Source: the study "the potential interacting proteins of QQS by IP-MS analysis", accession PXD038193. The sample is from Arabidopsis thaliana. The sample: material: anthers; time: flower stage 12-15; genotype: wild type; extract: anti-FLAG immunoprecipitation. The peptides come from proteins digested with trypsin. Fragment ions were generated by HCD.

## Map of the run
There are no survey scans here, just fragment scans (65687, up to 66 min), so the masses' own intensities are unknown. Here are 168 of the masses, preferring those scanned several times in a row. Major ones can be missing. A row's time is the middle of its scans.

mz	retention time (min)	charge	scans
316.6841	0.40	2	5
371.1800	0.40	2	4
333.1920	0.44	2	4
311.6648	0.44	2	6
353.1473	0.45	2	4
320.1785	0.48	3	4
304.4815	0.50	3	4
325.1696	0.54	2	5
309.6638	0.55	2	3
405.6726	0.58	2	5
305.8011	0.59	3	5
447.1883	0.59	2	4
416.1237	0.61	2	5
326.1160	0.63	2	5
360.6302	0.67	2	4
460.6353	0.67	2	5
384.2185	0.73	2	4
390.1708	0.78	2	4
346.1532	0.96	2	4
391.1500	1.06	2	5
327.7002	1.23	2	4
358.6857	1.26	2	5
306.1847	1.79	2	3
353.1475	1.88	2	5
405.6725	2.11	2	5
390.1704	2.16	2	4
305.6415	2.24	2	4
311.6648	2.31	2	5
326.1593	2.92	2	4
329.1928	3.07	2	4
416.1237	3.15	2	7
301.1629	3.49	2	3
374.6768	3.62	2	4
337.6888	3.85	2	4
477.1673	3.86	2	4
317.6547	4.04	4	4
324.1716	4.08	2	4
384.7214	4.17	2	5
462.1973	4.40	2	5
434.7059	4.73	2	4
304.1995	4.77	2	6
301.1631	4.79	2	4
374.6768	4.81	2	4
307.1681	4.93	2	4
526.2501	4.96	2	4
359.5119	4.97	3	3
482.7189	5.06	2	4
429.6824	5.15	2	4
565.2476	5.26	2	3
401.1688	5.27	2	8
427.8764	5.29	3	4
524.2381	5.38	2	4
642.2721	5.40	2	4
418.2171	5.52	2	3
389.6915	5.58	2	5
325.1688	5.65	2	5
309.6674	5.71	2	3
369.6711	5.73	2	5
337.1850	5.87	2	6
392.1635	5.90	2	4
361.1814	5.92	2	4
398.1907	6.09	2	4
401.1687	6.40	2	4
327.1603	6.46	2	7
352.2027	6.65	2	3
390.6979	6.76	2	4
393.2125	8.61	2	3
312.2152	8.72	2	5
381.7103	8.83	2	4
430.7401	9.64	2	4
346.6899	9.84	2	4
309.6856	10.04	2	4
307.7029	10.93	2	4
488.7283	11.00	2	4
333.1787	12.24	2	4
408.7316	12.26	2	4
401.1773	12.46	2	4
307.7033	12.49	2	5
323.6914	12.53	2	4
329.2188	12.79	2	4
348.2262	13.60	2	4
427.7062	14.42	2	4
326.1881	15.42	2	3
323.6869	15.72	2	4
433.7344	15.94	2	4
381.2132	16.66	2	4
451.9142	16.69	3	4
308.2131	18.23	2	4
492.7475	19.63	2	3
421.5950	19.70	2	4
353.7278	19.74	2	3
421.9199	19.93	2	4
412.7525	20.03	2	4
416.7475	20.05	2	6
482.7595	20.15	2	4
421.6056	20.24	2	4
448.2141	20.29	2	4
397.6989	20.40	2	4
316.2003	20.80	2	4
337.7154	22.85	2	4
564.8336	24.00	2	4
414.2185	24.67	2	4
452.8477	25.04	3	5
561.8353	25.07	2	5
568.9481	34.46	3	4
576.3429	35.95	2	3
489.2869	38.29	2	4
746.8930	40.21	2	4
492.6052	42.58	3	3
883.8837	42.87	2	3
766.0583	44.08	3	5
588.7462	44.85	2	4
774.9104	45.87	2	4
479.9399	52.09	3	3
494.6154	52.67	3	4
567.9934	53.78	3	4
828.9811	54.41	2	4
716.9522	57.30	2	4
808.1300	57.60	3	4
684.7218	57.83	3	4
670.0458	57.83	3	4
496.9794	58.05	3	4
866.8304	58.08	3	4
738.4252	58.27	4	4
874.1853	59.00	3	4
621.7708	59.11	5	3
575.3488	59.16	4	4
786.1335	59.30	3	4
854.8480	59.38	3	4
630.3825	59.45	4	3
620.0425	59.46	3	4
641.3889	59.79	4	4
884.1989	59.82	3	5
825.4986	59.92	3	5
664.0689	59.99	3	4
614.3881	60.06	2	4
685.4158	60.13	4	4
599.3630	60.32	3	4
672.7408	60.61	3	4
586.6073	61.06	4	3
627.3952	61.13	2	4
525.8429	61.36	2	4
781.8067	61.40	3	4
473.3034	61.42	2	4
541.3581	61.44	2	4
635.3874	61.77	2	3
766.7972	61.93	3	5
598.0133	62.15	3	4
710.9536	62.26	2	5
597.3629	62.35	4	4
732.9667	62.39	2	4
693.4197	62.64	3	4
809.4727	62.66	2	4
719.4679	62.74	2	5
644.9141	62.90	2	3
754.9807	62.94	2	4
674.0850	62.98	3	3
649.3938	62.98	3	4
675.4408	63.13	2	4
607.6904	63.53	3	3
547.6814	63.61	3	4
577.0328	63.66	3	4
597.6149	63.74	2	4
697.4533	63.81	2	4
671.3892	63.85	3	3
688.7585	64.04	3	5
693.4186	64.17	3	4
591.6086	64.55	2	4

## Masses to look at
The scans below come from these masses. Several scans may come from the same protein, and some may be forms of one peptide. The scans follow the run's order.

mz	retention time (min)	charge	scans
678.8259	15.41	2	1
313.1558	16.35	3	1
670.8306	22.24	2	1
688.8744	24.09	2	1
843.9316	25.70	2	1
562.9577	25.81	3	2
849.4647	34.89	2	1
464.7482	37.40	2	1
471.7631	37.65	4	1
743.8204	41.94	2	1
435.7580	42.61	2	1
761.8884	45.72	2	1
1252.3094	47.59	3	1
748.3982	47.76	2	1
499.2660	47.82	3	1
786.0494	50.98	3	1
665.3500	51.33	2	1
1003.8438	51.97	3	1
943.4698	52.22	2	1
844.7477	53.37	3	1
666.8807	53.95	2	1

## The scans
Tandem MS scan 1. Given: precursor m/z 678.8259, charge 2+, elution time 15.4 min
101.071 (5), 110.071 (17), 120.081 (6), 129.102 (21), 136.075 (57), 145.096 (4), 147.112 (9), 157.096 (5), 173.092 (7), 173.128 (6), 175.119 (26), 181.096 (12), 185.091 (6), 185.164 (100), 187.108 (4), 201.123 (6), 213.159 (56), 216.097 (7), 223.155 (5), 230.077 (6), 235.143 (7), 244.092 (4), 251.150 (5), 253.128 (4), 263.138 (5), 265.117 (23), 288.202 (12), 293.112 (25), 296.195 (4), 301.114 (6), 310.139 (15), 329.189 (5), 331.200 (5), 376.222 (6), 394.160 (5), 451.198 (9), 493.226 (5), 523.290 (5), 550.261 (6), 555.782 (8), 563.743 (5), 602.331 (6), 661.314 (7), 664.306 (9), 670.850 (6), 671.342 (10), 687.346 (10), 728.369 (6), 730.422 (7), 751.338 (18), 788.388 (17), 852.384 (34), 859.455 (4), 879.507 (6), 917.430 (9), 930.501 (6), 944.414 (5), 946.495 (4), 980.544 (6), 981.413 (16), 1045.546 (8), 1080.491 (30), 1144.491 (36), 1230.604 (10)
Top hit: IVYETSNVM(ox)ER
Certainty: very high, 99%
What each peak is: 185.164 -> a2, 136.075 -> Imm-Y, 213.159 -> b2, 1144.491 -> y9, 852.384 -> y7, 1080.491 -> y9-CH4SO, 175.119 -> y1, 293.112 -> YE internal, 265.117 -> YE-CO internal, 751.338 -> y6, 788.388 -> y7-CH4SO, 917.430 -> y8-CH4SO, 451.198 -> y3, 664.306 -> y5, 235.143 -> VY-CO internal, 550.261 -> y4, 376.222 -> b3, 263.138 -> VY internal, 394.160 -> YET internal, 563.743 -> y9-H2O++, 493.226 -> VYET internal

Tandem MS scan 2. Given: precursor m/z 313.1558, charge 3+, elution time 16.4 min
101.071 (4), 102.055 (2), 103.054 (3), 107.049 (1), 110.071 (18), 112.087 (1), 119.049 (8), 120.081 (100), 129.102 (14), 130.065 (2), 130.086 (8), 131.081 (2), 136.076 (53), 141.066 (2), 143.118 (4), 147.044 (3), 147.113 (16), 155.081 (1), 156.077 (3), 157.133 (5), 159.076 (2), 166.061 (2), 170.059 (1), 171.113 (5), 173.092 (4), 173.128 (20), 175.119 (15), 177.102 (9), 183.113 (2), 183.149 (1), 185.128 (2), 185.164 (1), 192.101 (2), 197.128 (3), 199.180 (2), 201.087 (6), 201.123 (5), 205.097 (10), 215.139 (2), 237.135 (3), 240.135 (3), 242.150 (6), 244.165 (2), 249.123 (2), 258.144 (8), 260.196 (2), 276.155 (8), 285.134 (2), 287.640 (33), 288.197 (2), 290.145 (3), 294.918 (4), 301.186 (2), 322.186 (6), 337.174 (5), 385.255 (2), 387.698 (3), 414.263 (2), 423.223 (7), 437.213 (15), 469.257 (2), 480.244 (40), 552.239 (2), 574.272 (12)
Top hit: YTVHFDR
Certainty: very high, 99%
What each peak is: 120.081 -> Imm-F, 136.076 -> Imm-Y, 287.640 -> y4++, 173.128 -> TV-CO internal, 110.071 -> Imm-H, 175.119 -> y1, 437.213 -> y3, 574.272 -> y4, 201.123 -> TV internal, 337.174 -> y5++, 290.145 -> y2, 387.698 -> y6++, 237.135 -> VH internal, 183.113 -> TV-H2O internal, 285.134 -> HF internal, 112.087 -> Imm-R-NH3

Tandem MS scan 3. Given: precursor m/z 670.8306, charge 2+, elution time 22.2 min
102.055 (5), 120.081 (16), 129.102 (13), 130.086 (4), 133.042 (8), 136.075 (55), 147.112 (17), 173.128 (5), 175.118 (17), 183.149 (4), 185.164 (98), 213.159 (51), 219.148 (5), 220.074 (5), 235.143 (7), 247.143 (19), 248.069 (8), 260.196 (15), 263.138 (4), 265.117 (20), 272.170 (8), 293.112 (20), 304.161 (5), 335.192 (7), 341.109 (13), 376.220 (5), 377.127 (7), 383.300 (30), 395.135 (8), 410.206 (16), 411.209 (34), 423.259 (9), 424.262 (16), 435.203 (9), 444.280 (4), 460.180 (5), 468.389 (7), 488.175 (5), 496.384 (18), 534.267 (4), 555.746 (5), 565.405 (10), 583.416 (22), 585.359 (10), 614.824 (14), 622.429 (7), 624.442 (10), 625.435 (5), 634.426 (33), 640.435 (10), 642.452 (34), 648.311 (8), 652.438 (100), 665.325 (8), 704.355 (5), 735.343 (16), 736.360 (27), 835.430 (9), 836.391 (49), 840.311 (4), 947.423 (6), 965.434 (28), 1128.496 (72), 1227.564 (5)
Against scan 1, this peptide measures about 15.99 Da lighter. Recurring here: scan 1's b2, b3 and y1. Shifted by that mass: that scan's y3 to 435.203, y4 to 534.267, y5 to 648.311, y6 to 735.343, y7 to 836.391.
Top hit: IVYETSNVMER
Certainty: very high, 99%
What each peak is: 185.164 -> a2, 1128.496 -> y9, 136.075 -> Imm-Y, 213.159 -> b2, 836.391 -> y7, 965.434 -> y8, 175.118 -> y1, 735.343 -> y6, 435.203 -> y3, 648.311 -> y5, 947.423 -> y8-H2O, 376.220 -> b3, 555.746 -> y9-H2O++, 1227.564 -> y10, 102.055 -> Imm-E, 304.161 -> y2, 534.267 -> y4

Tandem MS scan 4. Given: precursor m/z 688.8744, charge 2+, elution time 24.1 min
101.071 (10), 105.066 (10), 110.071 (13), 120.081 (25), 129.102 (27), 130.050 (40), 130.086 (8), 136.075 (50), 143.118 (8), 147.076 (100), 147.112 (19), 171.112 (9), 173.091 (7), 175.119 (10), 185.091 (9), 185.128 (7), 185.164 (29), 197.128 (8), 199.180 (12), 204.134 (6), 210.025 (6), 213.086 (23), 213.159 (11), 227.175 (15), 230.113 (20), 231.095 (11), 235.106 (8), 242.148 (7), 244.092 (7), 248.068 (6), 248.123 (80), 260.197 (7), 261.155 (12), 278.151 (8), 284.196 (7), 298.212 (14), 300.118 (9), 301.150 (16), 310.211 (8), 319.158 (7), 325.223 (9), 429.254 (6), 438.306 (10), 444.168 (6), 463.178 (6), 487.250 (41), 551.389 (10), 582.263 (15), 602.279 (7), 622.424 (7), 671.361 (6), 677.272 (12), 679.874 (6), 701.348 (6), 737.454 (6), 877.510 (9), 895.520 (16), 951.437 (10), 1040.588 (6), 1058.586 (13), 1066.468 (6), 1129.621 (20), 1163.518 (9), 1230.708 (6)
Top hit: KPVILADGTYATQ
Certainty: very high, 99%
What each peak is: 147.076 -> y1, 248.123 -> y2, 136.075 -> Imm-Y, 130.050 -> y1-NH3, 185.164 -> VI-CO internal, 230.113 -> y2-H2O, 1129.621 -> b11, 895.520 -> b9, 301.150 -> y3-H2O, 227.175 -> IL internal, 298.212 -> ILA internal, 1058.586 -> b10, 199.180 -> IL-CO internal, 213.159 -> VI internal, 231.095 -> y2-NH3, 438.306 -> b4, 101.071 -> Imm-Q, 551.389 -> b5, 325.223 -> b3, 877.510 -> b9-H2O, 235.106 -> YA internal, 197.128 -> PV internal, 310.211 -> PVI internal, 622.424 -> b6, 244.092 -> ADG internal, 319.158 -> y3, 173.091 -> AT internal, 185.128 -> LA internal, 737.454 -> b7

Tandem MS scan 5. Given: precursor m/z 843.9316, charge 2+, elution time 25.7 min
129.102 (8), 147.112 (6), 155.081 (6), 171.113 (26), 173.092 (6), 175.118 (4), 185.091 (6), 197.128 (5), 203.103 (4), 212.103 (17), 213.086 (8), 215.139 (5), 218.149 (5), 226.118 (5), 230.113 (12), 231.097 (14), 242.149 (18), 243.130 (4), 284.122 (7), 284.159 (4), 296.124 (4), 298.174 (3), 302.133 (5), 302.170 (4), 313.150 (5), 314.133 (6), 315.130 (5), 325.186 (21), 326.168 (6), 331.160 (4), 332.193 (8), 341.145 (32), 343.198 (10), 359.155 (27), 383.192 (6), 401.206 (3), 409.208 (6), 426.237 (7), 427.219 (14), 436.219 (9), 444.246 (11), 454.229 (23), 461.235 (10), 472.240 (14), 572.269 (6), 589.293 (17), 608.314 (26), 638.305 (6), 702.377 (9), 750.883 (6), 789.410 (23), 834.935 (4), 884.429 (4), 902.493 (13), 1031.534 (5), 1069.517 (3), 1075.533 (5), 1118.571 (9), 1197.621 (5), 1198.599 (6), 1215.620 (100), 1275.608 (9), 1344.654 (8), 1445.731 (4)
Top hit: IGATEPSELSIQENAK
Certainty: very high, 99%
What each peak is: 1215.620 -> y11, 359.155 -> GATE internal, 171.113 -> b2, 608.314 -> y11++, 789.410 -> y7, 454.229 -> b5-H2O, 325.186 -> b4-H2O, 242.149 -> b3, 212.103 -> GAT-H2O internal, 589.293 -> y5, 231.097 -> TE internal, 427.219 -> PSEL internal, 472.240 -> b5, 902.493 -> y8, 230.113 -> GAT internal, 444.246 -> a5, 343.198 -> b4, 461.235 -> y4, 1118.571 -> y10, 702.377 -> y6, 213.086 -> TE-H2O internal, 1344.654 -> y12, 129.102 -> y1-H2O, 332.193 -> y3, 284.122 -> ATE-H2O internal, 1198.599 -> y11-NH3, 314.133 -> EPS internal, 572.269 -> y5-NH3, 147.112 -> y1, 185.091 -> PS internal, 173.092 -> AT internal, 155.081 -> AT-H2O internal, 1031.534 -> y9, 315.130 -> ENA internal, 218.149 -> y2, 302.133 -> ATE internal, 203.103 -> TE-CO internal, 296.124 -> EPS-H2O internal

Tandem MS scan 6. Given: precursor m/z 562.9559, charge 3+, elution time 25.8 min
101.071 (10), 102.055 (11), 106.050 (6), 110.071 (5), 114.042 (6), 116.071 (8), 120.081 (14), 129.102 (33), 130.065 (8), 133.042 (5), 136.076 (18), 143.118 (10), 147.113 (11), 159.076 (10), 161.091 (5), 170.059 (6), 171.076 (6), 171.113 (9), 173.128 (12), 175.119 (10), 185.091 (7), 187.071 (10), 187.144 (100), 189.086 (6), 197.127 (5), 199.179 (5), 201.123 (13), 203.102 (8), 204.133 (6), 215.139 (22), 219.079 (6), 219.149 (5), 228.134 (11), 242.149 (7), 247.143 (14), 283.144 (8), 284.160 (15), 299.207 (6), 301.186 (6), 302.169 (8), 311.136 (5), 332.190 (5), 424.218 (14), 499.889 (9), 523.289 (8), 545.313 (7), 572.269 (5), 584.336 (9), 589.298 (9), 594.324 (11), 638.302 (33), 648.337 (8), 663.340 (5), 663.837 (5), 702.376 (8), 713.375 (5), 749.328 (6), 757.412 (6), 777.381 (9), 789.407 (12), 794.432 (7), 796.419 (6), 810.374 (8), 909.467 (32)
Same neutral mass as scan 5, in a different charge state and at about the same time. The peaks in common include that scan's b2, b3, y1, y3, y5, y6 and y7.
Top hit: IGATEPSELSIQENAK
Certainty: high, 90%
What each peak is: 129.102 -> y1-H2O, 201.123 -> y2-NH3, 789.407 -> y7, 147.113 -> y1, 102.055 -> Imm-E, 143.118 -> a2, 101.071 -> Imm-Q, 589.298 -> y5, 171.113 -> b2, 702.376 -> y6, 242.149 -> b3, 663.837 -> y12-H2O++, 572.269 -> y5-NH3, 332.190 -> y3

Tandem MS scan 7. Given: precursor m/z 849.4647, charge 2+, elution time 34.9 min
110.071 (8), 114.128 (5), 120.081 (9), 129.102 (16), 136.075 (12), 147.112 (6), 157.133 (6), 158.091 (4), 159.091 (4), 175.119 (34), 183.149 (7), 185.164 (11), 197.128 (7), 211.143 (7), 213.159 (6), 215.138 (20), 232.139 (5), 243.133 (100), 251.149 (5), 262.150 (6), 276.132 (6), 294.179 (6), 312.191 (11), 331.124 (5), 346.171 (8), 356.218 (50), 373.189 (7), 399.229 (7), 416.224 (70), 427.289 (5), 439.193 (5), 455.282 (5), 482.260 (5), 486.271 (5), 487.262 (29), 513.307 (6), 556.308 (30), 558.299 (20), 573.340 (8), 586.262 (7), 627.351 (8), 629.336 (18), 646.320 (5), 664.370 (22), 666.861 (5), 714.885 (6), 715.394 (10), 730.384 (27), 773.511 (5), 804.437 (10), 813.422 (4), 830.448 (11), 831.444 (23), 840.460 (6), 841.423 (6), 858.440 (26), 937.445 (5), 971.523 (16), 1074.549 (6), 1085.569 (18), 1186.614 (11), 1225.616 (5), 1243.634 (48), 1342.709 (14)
Top hit: IEIVGTNLQTAAAPSGR
Certainty: very high, 99%
What each peak is: 243.133 -> b2, 416.224 -> y4, 356.218 -> b3, 1243.634 -> y13, 175.119 -> y1, 487.262 -> y5, 730.384 -> y8, 858.440 -> y9, 558.299 -> y6, 215.138 -> a2, 629.336 -> y7, 1085.569 -> y11, 971.523 -> y10, 1342.709 -> y14, 1186.614 -> y12, 185.164 -> IV-CO internal, 840.460 -> p-H2O++, 213.159 -> IV internal, 841.423 -> y9-NH3, 455.282 -> b4, 1225.616 -> y13-H2O, 486.271 -> y10++, 232.139 -> y2, 427.289 -> a4, 158.091 -> y1-NH3

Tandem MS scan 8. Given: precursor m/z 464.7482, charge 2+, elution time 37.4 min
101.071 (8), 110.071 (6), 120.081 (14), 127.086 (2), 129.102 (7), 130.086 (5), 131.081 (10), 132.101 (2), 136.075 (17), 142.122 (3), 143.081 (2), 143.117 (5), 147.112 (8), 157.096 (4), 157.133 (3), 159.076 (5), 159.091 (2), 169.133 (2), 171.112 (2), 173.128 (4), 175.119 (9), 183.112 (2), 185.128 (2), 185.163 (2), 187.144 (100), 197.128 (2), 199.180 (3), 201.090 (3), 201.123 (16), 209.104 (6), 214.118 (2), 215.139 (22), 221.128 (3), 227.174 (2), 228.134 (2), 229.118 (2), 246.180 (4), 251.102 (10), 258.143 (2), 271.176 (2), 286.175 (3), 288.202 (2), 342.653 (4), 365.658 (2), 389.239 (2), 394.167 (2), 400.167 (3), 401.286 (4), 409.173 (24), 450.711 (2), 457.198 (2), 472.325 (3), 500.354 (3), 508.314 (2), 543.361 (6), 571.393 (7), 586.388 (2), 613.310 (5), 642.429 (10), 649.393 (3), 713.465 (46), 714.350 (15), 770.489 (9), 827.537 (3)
Top hit: unidentified

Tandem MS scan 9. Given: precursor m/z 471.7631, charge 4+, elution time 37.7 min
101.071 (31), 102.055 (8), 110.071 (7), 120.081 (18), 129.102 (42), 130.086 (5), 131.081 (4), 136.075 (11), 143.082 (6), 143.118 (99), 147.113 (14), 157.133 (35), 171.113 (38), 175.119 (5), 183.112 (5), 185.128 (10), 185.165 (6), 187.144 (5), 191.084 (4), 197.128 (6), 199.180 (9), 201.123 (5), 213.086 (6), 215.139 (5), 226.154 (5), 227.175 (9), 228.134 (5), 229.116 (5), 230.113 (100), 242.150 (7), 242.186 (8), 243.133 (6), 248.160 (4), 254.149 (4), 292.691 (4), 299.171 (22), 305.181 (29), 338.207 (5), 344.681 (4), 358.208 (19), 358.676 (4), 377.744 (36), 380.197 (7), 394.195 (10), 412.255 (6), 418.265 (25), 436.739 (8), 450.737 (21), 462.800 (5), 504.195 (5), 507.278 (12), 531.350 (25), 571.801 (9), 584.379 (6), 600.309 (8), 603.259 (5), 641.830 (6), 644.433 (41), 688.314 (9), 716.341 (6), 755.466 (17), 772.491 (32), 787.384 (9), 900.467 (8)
Top hit: ALNDHHVLLEGTLLKPN
Certainty: very high, 99%
What each peak is: 230.113 -> y2, 157.133 -> a2, 299.171 -> b3, 450.737 -> b8++, 358.208 -> y3, 507.278 -> b9++, 185.128 -> b2, 394.195 -> b7++, 787.384 -> b7, 688.314 -> b6, 571.801 -> b10++, 900.467 -> b8, 600.309 -> b11++, 102.055 -> Imm-E, 110.071 -> Imm-H, 584.379 -> y5, 213.086 -> y2-NH3, 641.830 -> b12-H2O++, 504.195 -> NDHH internal, 292.691 -> y5++

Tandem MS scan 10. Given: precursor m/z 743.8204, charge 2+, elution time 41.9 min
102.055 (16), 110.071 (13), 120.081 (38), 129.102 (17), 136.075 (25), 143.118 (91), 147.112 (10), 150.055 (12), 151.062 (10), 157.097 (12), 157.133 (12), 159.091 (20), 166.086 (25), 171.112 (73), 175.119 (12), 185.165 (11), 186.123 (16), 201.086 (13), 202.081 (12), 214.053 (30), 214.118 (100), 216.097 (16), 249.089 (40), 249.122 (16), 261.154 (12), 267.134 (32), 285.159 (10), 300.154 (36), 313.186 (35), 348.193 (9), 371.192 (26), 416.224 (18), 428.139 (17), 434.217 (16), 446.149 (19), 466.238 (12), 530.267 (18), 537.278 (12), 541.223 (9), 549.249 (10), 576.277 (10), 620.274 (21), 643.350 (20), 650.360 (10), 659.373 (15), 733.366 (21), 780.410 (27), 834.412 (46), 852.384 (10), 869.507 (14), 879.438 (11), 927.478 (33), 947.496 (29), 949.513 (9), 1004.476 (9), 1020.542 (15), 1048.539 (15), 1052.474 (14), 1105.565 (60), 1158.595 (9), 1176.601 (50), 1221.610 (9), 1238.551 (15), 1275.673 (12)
Top hit: TM(ox)WAEFEWENK
Certainty: high, 90%
What each peak is: 249.089 -> b2, 120.081 -> Imm-F, 159.091 -> Imm-W, 129.102 -> y1-H2O, 102.055 -> Imm-E, 1238.551 -> y9, 1052.474 -> y8, 261.154 -> y2, 576.277 -> y4, 852.384 -> y6, 147.112 -> y1

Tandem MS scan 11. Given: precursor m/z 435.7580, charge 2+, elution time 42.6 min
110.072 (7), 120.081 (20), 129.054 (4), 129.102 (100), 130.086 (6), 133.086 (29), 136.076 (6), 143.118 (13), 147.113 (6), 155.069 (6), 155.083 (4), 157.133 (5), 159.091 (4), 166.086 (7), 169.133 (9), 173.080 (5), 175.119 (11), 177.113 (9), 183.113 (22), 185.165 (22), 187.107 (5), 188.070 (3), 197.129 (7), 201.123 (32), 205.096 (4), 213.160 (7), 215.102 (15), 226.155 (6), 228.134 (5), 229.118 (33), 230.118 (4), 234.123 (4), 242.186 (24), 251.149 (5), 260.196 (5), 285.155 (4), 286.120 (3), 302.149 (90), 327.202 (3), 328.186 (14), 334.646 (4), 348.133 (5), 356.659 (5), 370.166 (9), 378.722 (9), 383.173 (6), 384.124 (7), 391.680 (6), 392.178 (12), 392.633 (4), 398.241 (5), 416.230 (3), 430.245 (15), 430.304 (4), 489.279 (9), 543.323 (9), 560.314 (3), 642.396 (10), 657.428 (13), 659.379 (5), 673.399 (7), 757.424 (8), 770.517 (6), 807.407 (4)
Top hit: LDVLKPW
Certainty: very high, 99%
What each peak is: 302.149 -> y2, 229.118 -> b2, 201.123 -> a2, 430.245 -> y3, 328.186 -> b3, 642.396 -> y5, 543.323 -> y4, 757.424 -> y6, 205.096 -> y1, 159.091 -> Imm-W

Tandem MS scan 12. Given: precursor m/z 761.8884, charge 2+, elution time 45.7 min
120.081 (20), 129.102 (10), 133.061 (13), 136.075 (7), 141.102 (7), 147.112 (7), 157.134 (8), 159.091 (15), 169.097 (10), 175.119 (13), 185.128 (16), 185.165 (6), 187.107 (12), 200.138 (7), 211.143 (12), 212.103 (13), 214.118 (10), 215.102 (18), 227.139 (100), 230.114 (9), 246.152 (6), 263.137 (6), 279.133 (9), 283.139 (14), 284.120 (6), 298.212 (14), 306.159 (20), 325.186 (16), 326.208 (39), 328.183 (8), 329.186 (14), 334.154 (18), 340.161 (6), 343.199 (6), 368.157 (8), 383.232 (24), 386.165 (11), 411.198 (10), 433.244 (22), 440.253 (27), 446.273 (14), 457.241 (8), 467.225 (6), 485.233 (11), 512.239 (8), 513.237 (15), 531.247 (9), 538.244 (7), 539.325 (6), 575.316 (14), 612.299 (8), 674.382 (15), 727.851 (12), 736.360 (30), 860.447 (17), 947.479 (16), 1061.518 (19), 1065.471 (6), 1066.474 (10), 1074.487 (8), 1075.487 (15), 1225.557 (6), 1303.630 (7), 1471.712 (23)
Top hit: IALDFEQELETSK
Certainty: very low, 35%
What each peak is: 120.081 -> Imm-F, 185.128 -> b2, 298.212 -> b3, 129.102 -> y1-H2O, 157.134 -> a2, 147.112 -> y1, 1225.557 -> y10

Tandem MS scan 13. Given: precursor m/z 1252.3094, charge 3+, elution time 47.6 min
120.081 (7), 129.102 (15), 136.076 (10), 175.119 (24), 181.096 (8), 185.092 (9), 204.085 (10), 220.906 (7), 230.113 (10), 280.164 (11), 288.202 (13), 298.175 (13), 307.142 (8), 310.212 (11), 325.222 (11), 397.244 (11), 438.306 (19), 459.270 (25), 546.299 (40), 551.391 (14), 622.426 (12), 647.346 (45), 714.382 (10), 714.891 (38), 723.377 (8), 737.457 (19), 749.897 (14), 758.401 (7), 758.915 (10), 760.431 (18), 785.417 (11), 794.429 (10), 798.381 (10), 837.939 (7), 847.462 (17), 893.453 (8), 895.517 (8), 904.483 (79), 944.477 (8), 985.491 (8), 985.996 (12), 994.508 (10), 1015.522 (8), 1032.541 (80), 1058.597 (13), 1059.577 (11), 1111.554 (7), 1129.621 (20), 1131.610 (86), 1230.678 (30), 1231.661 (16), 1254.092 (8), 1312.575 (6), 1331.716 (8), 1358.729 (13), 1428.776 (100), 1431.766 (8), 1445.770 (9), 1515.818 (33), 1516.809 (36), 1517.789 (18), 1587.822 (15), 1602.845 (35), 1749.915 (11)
Relative to scan 4, this peptide measures about 2378.17 Da heavier. Recurring here: that scan's b3, b4, b5, b6, b7, b9, b10 and b11.
Top hit: KPVILADGTYATQSAASETTFSSPTVVQGSLTSGNLR
Certainty: very high, 99%
What each peak is: 1428.776 -> y14, 1131.610 -> y11, 1032.541 -> y10, 904.483 -> y9, 647.346 -> y6, 546.299 -> y5, 714.891 -> y14++, 1516.809 -> b15, 1602.845 -> y16, 1515.818 -> y15, 1230.678 -> b12, 459.270 -> y4, 175.119 -> y1, 1129.621 -> b11, 737.457 -> b7, 438.306 -> b4, 760.431 -> y7, 847.462 -> y8, 1587.822 -> b16, 551.391 -> b5, 749.897 -> b15-H2O++, 298.175 -> PTV internal, 1058.597 -> b10, 1358.729 -> b13, 288.202 -> y2, 622.426 -> b6, 397.244 -> PTVV internal, 785.417 -> b16-H2O++, 1749.915 -> y17, 325.222 -> b3, 310.212 -> PVI internal, 280.164 -> PTV-H2O internal, 714.382 -> b14-H2O++, 794.429 -> b16++, 230.113 -> TQ internal, 136.076 -> Imm-Y, 758.915 -> b15++, 994.508 -> b20-H2O++, 1445.770 -> b14, 185.092 -> SP internal, 944.477 -> b19-NH3++, 1331.716 -> y13, 895.517 -> b9, 723.377 -> b14++, 893.453 -> b18-H2O++, 1015.522 -> y10-NH3, 1111.554 -> b22-H2O++, 120.081 -> Imm-F, 758.401 -> y15++, 837.939 -> b17++

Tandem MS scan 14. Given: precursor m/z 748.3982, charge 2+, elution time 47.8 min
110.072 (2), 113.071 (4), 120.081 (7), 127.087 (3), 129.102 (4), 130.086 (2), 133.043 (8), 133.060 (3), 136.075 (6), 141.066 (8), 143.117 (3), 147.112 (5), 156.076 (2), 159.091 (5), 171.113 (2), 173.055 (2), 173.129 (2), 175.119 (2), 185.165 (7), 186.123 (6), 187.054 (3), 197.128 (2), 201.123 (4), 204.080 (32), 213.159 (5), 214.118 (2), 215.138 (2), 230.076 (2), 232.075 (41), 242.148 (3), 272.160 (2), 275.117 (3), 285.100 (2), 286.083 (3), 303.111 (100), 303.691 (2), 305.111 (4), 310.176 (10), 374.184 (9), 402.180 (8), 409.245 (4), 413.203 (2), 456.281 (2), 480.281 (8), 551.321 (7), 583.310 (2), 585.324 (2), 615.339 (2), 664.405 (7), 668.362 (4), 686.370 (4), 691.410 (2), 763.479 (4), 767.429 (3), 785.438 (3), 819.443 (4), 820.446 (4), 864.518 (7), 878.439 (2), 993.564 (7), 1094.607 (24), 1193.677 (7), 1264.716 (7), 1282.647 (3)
Top hit: C(cam)AAVTETVLAAVYK
Certainty: very high, 99%
What each peak is: 303.111 -> b3, 232.075 -> b2, 204.080 -> a2, 1094.607 -> y10, 310.176 -> y2, 374.184 -> a4, 402.180 -> b4, 133.043 -> a1, 480.281 -> y4, 1193.677 -> y11, 1264.716 -> y12, 993.564 -> y9, 664.405 -> y6, 864.518 -> y8, 551.321 -> y5, 185.165 -> VL-CO internal, 136.075 -> Imm-Y, 213.159 -> VL internal, 147.112 -> y1, 409.245 -> y3, 129.102 -> y1-H2O, 201.123 -> VT internal, 763.479 -> y7, 242.148 -> AAV internal, 275.117 -> a3, 143.117 -> AV-CO internal, 173.129 -> VT-CO internal, 171.113 -> AV internal, 285.100 -> b3-H2O, 272.160 -> AVT internal, 130.086 -> y1-NH3

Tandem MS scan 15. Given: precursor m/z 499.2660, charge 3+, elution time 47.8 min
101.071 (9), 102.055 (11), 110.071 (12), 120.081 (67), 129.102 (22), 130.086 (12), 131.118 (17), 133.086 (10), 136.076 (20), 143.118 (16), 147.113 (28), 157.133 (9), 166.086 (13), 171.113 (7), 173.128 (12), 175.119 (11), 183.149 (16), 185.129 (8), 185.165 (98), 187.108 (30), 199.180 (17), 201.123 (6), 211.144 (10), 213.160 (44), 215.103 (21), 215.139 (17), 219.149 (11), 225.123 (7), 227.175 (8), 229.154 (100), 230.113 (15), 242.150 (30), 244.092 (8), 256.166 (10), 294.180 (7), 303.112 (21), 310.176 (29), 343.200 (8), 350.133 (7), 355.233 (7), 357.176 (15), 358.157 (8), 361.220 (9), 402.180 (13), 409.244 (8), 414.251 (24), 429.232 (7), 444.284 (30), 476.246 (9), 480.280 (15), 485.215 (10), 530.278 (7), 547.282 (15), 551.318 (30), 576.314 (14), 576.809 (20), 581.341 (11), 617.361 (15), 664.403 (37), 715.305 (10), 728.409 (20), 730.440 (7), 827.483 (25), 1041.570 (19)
The same neutral mass as scan 14, at another charge and at about the same time. The peaks in common include scan 14's b3, b4, y1, y2, y3, y4, y5 and y6.
Top hit: C(cam)AAVTETVLAAVYK
Certainty: very high, 99%
What each peak is: 664.403 -> y6, 551.318 -> y5, 310.176 -> y2, 147.113 -> y1, 129.102 -> y1-H2O, 303.112 -> b3, 136.076 -> Imm-Y, 480.280 -> y4, 402.180 -> b4, 130.086 -> y1-NH3, 102.055 -> Imm-E, 715.305 -> b7-H2O, 485.215 -> b5-H2O, 409.244 -> y3
Likely also present: VLLQDVVFHPSLK, charge 3, m/z 498.96; its peaks: 213.160 -> b2, 444.284 -> y4, 581.341 -> y5, 728.409 -> y6, 1041.570 -> y9

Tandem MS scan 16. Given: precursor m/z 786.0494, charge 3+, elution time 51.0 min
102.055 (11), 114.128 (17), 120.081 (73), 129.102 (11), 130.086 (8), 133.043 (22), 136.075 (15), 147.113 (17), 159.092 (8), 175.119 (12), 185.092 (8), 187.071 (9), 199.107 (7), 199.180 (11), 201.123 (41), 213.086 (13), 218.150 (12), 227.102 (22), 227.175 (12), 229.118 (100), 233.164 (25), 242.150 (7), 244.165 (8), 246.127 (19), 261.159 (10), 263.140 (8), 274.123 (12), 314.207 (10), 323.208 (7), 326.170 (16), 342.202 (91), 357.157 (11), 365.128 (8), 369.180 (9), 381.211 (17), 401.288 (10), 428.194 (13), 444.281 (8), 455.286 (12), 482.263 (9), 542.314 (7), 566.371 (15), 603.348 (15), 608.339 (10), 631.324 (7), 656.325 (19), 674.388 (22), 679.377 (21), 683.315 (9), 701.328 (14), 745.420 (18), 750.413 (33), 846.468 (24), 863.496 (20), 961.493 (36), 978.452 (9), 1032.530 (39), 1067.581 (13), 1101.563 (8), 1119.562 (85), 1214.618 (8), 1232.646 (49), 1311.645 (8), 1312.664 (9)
Top hit: C(cam)LTAPSAIEGEC(cam)GFLAANLYAK
Certainty: high, 90%
What each peak is: 120.081 -> Imm-F, 201.123 -> y2-NH3, 750.413 -> y7, 846.468 -> y8-NH3, 133.043 -> a1, 679.377 -> y6, 863.496 -> y8, 246.127 -> a2, 147.113 -> y1, 381.211 -> y3, 136.075 -> Imm-Y, 701.328 -> b7, 1067.581 -> y10, 428.194 -> b4-H2O, 218.150 -> y2, 274.123 -> b2, 129.102 -> y1-H2O, 102.055 -> Imm-E, 357.157 -> b3-H2O, 608.339 -> y5, 683.315 -> b7-H2O, 365.128 -> C(cam)GF internal, 130.086 -> y1-NH3

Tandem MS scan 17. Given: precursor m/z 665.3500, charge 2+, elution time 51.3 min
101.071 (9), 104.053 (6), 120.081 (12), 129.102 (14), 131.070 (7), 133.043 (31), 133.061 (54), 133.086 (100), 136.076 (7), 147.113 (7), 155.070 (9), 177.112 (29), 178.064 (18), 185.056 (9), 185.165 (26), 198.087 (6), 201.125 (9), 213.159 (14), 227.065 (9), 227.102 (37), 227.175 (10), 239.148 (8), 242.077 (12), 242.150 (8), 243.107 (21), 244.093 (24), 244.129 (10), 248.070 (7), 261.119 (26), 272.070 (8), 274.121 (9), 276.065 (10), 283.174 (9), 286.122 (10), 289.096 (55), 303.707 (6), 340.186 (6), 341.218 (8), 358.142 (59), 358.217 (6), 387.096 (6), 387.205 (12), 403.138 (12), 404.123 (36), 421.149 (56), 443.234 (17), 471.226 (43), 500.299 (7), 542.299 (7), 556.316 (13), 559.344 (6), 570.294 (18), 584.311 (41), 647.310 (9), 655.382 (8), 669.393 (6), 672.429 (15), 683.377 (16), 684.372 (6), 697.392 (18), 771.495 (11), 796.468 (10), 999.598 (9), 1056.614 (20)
Top hit: VLPEMILIC(cam)QN
Certainty: very high, 99%
What each peak is: 358.142 -> PEM internal, 421.149 -> y3, 133.061 -> y1, 471.226 -> LPEM internal, 584.311 -> PEMIL internal, 404.123 -> y3-NH3, 133.043 -> Imm-C(cam), 261.119 -> y2, 185.165 -> a2, 244.093 -> y2-NH3, 243.107 -> y2-H2O, 697.392 -> PEMILI internal, 570.294 -> b5, 683.377 -> b6, 213.159 -> b2, 387.205 -> LIC(cam) internal, 403.138 -> y3-H2O, 796.468 -> b7, 101.071 -> Imm-Q, 647.310 -> y5, 655.382 -> a6, 542.299 -> a5, 358.217 -> MIL internal, 340.186 -> LPE internal, 104.053 -> Imm-M

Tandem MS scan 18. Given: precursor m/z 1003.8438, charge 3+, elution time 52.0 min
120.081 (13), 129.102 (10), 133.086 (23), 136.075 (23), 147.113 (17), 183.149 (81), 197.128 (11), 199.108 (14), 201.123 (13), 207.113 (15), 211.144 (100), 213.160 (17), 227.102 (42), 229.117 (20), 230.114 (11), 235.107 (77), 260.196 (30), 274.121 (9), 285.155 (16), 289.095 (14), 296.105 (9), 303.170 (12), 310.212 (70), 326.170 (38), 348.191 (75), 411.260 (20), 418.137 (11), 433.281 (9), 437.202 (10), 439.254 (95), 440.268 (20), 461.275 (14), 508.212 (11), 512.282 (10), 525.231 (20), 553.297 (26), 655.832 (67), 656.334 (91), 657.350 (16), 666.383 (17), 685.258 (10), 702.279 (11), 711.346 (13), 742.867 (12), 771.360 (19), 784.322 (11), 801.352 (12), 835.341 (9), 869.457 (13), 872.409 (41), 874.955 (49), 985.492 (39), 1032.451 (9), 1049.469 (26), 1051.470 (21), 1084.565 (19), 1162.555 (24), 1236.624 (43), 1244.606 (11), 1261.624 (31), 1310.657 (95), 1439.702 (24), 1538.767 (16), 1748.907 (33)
Top hit: YAIIC(cam)QENGLVPIVEPEVLTDGSHDIK
Certainty: very high, 99%
What each peak is: 211.144 -> PI internal, 439.254 -> PIVE internal, 1310.657 -> y12, 656.334 -> y6, 183.149 -> PI-CO internal, 235.107 -> b2, 348.191 -> b3, 310.212 -> LVP internal, 655.832 -> y12++, 874.955 -> y16++, 227.102 -> EP internal, 872.409 -> y8, 985.492 -> y9, 326.170 -> VEP internal, 1748.907 -> y16, 1261.624 -> b11, 260.196 -> y2, 1049.469 -> b9, 1162.555 -> b10, 1439.702 -> y13, 136.075 -> Imm-Y, 229.117 -> VE internal, 771.360 -> y7, 1084.565 -> y10, 147.113 -> y1, 213.160 -> LV internal, 1538.767 -> y14, 285.155 -> NGL internal, 207.113 -> a2, 199.108 -> EP-CO internal, 461.275 -> b4, 289.095 -> C(cam)Q internal, 711.346 -> y13-H2O++, 201.123 -> VE-CO internal, 1244.606 -> b11-NH3, 418.137 -> C(cam)QE internal, 197.128 -> VP internal, 129.102 -> y1-H2O, 512.282 -> y4, 1032.451 -> b9-NH3, 433.281 -> a4, 274.121 -> IC(cam) internal

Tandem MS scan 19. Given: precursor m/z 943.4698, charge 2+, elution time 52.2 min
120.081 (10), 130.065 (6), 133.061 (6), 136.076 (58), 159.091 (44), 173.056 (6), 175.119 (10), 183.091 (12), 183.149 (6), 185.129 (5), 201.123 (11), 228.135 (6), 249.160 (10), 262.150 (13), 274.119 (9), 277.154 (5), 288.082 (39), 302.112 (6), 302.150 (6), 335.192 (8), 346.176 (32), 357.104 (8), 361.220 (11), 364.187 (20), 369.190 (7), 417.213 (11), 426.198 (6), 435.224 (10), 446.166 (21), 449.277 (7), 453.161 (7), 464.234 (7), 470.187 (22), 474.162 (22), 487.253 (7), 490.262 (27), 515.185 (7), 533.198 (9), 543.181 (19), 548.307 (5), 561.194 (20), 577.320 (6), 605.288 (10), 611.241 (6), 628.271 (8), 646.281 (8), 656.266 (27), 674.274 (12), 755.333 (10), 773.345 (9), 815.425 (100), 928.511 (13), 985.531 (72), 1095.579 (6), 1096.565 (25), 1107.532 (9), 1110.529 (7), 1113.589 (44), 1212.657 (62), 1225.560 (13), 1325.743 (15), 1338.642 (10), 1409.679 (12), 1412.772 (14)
Top hit: LSYIALDFEQELETSK
Certainty: high, 90%
What each peak is: 136.076 -> Imm-Y, 346.176 -> b3-H2O, 364.187 -> b3, 1225.560 -> y10, 1409.679 -> y12, 201.123 -> b2, 120.081 -> Imm-F, 1338.642 -> y11, 335.192 -> y3, 464.234 -> y4, 1110.529 -> y9, 577.320 -> y5, 548.307 -> b5
Likely also present: NGDWSIVQGLPIDEVSR, charge 2, m/z 942.98; its peaks: 175.119 -> y1, 262.150 -> y2, 361.220 -> y3, 490.262 -> y4, 605.288 -> y5, 815.425 -> y7, 928.511 -> y8, 985.531 -> y9, 1113.589 -> y10, 1212.657 -> y11, 1325.743 -> y12, 1412.772 -> y13

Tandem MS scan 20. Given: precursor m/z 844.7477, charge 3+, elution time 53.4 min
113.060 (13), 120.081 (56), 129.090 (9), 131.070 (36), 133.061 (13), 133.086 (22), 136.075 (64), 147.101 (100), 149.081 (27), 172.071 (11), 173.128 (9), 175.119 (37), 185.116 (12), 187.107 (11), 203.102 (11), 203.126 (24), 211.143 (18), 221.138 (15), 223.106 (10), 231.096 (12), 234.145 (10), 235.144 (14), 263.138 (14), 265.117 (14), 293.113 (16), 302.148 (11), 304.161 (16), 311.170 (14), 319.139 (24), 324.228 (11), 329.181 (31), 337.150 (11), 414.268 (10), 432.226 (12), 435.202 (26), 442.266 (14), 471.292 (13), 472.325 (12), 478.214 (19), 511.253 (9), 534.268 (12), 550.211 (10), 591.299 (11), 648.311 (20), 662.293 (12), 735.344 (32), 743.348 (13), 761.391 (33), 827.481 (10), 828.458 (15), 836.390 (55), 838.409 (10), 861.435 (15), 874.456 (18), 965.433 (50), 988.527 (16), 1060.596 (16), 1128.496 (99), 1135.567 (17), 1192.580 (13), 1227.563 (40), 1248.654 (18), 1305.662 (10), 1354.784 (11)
Against scan 3, the neutral mass is about 1191.57 Da heavier. The peaks in common include that scan's y3, y4, y5, y6, y7, y8, y9 and y10.
Top hit: VSSTETGVIFGNIVYETSNVMER
Certainty: very high, 99%
What each peak is: 1128.496 -> y9, 136.075 -> Imm-Y, 120.081 -> Imm-F, 836.390 -> y7, 965.433 -> y8, 1227.563 -> y10, 175.119 -> y1, 735.344 -> y6, 435.202 -> y3, 319.139 -> FGN internal, 648.311 -> y5, 874.456 -> b9, 293.113 -> YE internal, 304.161 -> y2, 235.144 -> VY-CO internal, 265.117 -> YE-CO internal, 263.138 -> VY internal, 743.348 -> b8-H2O, 1192.580 -> b12, 231.096 -> TE internal, 662.293 -> b7, 432.226 -> IFGN internal, 534.268 -> y4, 172.071 -> GN internal, 203.102 -> TE-CO internal, 187.107 -> b2, 1305.662 -> b13
Likely also present: SAIGILM(ox)NLGLIDESK, charge 2, m/z 845.46; its peaks: 234.145 -> y2, 329.181 -> b4, 442.266 -> b5, 478.214 -> y4, 591.299 -> y5, 988.527 -> y9, 1135.567 -> y10, 1248.654 -> y11

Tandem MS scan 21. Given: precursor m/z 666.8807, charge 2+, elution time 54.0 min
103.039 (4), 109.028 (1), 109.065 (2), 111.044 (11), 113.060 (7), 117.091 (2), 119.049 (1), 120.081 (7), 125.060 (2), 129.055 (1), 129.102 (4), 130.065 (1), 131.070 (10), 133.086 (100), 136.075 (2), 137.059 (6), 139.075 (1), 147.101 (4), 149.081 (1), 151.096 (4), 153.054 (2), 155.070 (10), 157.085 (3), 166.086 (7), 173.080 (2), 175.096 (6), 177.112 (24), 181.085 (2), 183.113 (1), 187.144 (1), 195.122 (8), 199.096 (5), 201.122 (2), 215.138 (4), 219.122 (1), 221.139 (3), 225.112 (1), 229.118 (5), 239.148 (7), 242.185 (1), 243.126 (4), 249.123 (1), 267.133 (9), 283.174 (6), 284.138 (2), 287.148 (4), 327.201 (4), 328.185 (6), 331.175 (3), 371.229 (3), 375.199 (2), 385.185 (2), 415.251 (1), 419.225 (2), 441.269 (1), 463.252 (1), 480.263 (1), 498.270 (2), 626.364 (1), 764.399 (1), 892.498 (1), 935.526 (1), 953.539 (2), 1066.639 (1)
Compared with scan 11, the neutral mass is about 462.25 Da heavier. Recurring here: scan 11's b2 and b3. Moved by the same mass: that scan's y2 to 764.399 (y6 here), y3 to 892.498 (y7 here).
Top hit: LDVLKPWTLTF
Certainty: high, 90%
What each peak is: 267.133 -> y2, 166.086 -> y1, 120.081 -> Imm-F, 328.185 -> b3, 229.118 -> b2, 953.539 -> b8, 201.122 -> a2, 463.252 -> y4-H2O, 441.269 -> b4, 764.399 -> y6, 249.123 -> y2-H2O, 935.526 -> b8-H2O, 892.498 -> y7

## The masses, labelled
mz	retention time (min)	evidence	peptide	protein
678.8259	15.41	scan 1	IVYETSNVM(ox)ER	At4g31480 (or a close relative)
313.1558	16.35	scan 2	YTVHFDR	ALY1
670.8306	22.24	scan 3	IVYETSNVMER	At4g31480 (or a close relative)
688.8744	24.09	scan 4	KPVILADGTYATQ	At4g31480 (or a close relative)
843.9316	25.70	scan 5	IGATEPSELSIQENAK	FBA5
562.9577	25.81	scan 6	IGATEPSELSIQENAK	FBA5
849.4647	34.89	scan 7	IEIVGTNLQTAAAPSGR	ALY1
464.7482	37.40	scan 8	unlabelled	-
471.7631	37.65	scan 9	ALNDHHVLLEGTLLKPN	FBA5
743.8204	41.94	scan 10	TM(ox)WAEFEWENK	At4g31480 (or a close relative)
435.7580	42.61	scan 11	LDVLKPW	FBA5 (or a close relative)
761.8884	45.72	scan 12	IALDFEQELETSK (only a guess)	ACT4, if the peptide is right
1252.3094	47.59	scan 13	KPVILADGTYATQSAASETTFSSPTVVQGSLTSGNLR	At4g31480 (or a close relative)
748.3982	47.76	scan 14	C(cam)AAVTETVLAAVYK	FBA5
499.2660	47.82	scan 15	C(cam)AAVTETVLAAVYK	FBA5
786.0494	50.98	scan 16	C(cam)LTAPSAIEGEC(cam)GFLAANLYAK	At4g31480
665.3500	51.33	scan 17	VLPEMILIC(cam)QN	At4g31480 (or a close relative)
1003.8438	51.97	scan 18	YAIIC(cam)QENGLVPIVEPEVLTDGSHDIK	FBA5
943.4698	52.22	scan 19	LSYIALDFEQELETSK	ACT4
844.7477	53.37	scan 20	VSSTETGVIFGNIVYETSNVMER	At4g31480 (or a close relative)
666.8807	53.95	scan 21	LDVLKPWTLTF	FBA5 (or a close relative)

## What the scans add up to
- Scans 1, 3, 4, 10, 13, 16, 17 and 20: 7 peptides of Coatomer subunit beta-1 (At4g31480, Q9SV21). These scans cover residues 90-100, 511-547, 792-814, 842-852 and 877-898 of its 948 residues. 6 of the peptides could also come from a close relative.
- Scans 2 and 7: 2 peptides of THO complex subunit 4A (ALY1, Q8L773). These scans cover residues 117-123 and 160-176 of its 244 residues.
- Scans 5, 6, 9, 11, 14, 15, 18 and 21: 6 peptides of Fructose-bisphosphate aldolase 5, cytosolic (FBA5, O65581). These scans cover residues 149-164, 169-195, 197-227 and 284-294 of its 358 residues. 2 of the peptides could also come from a close relative.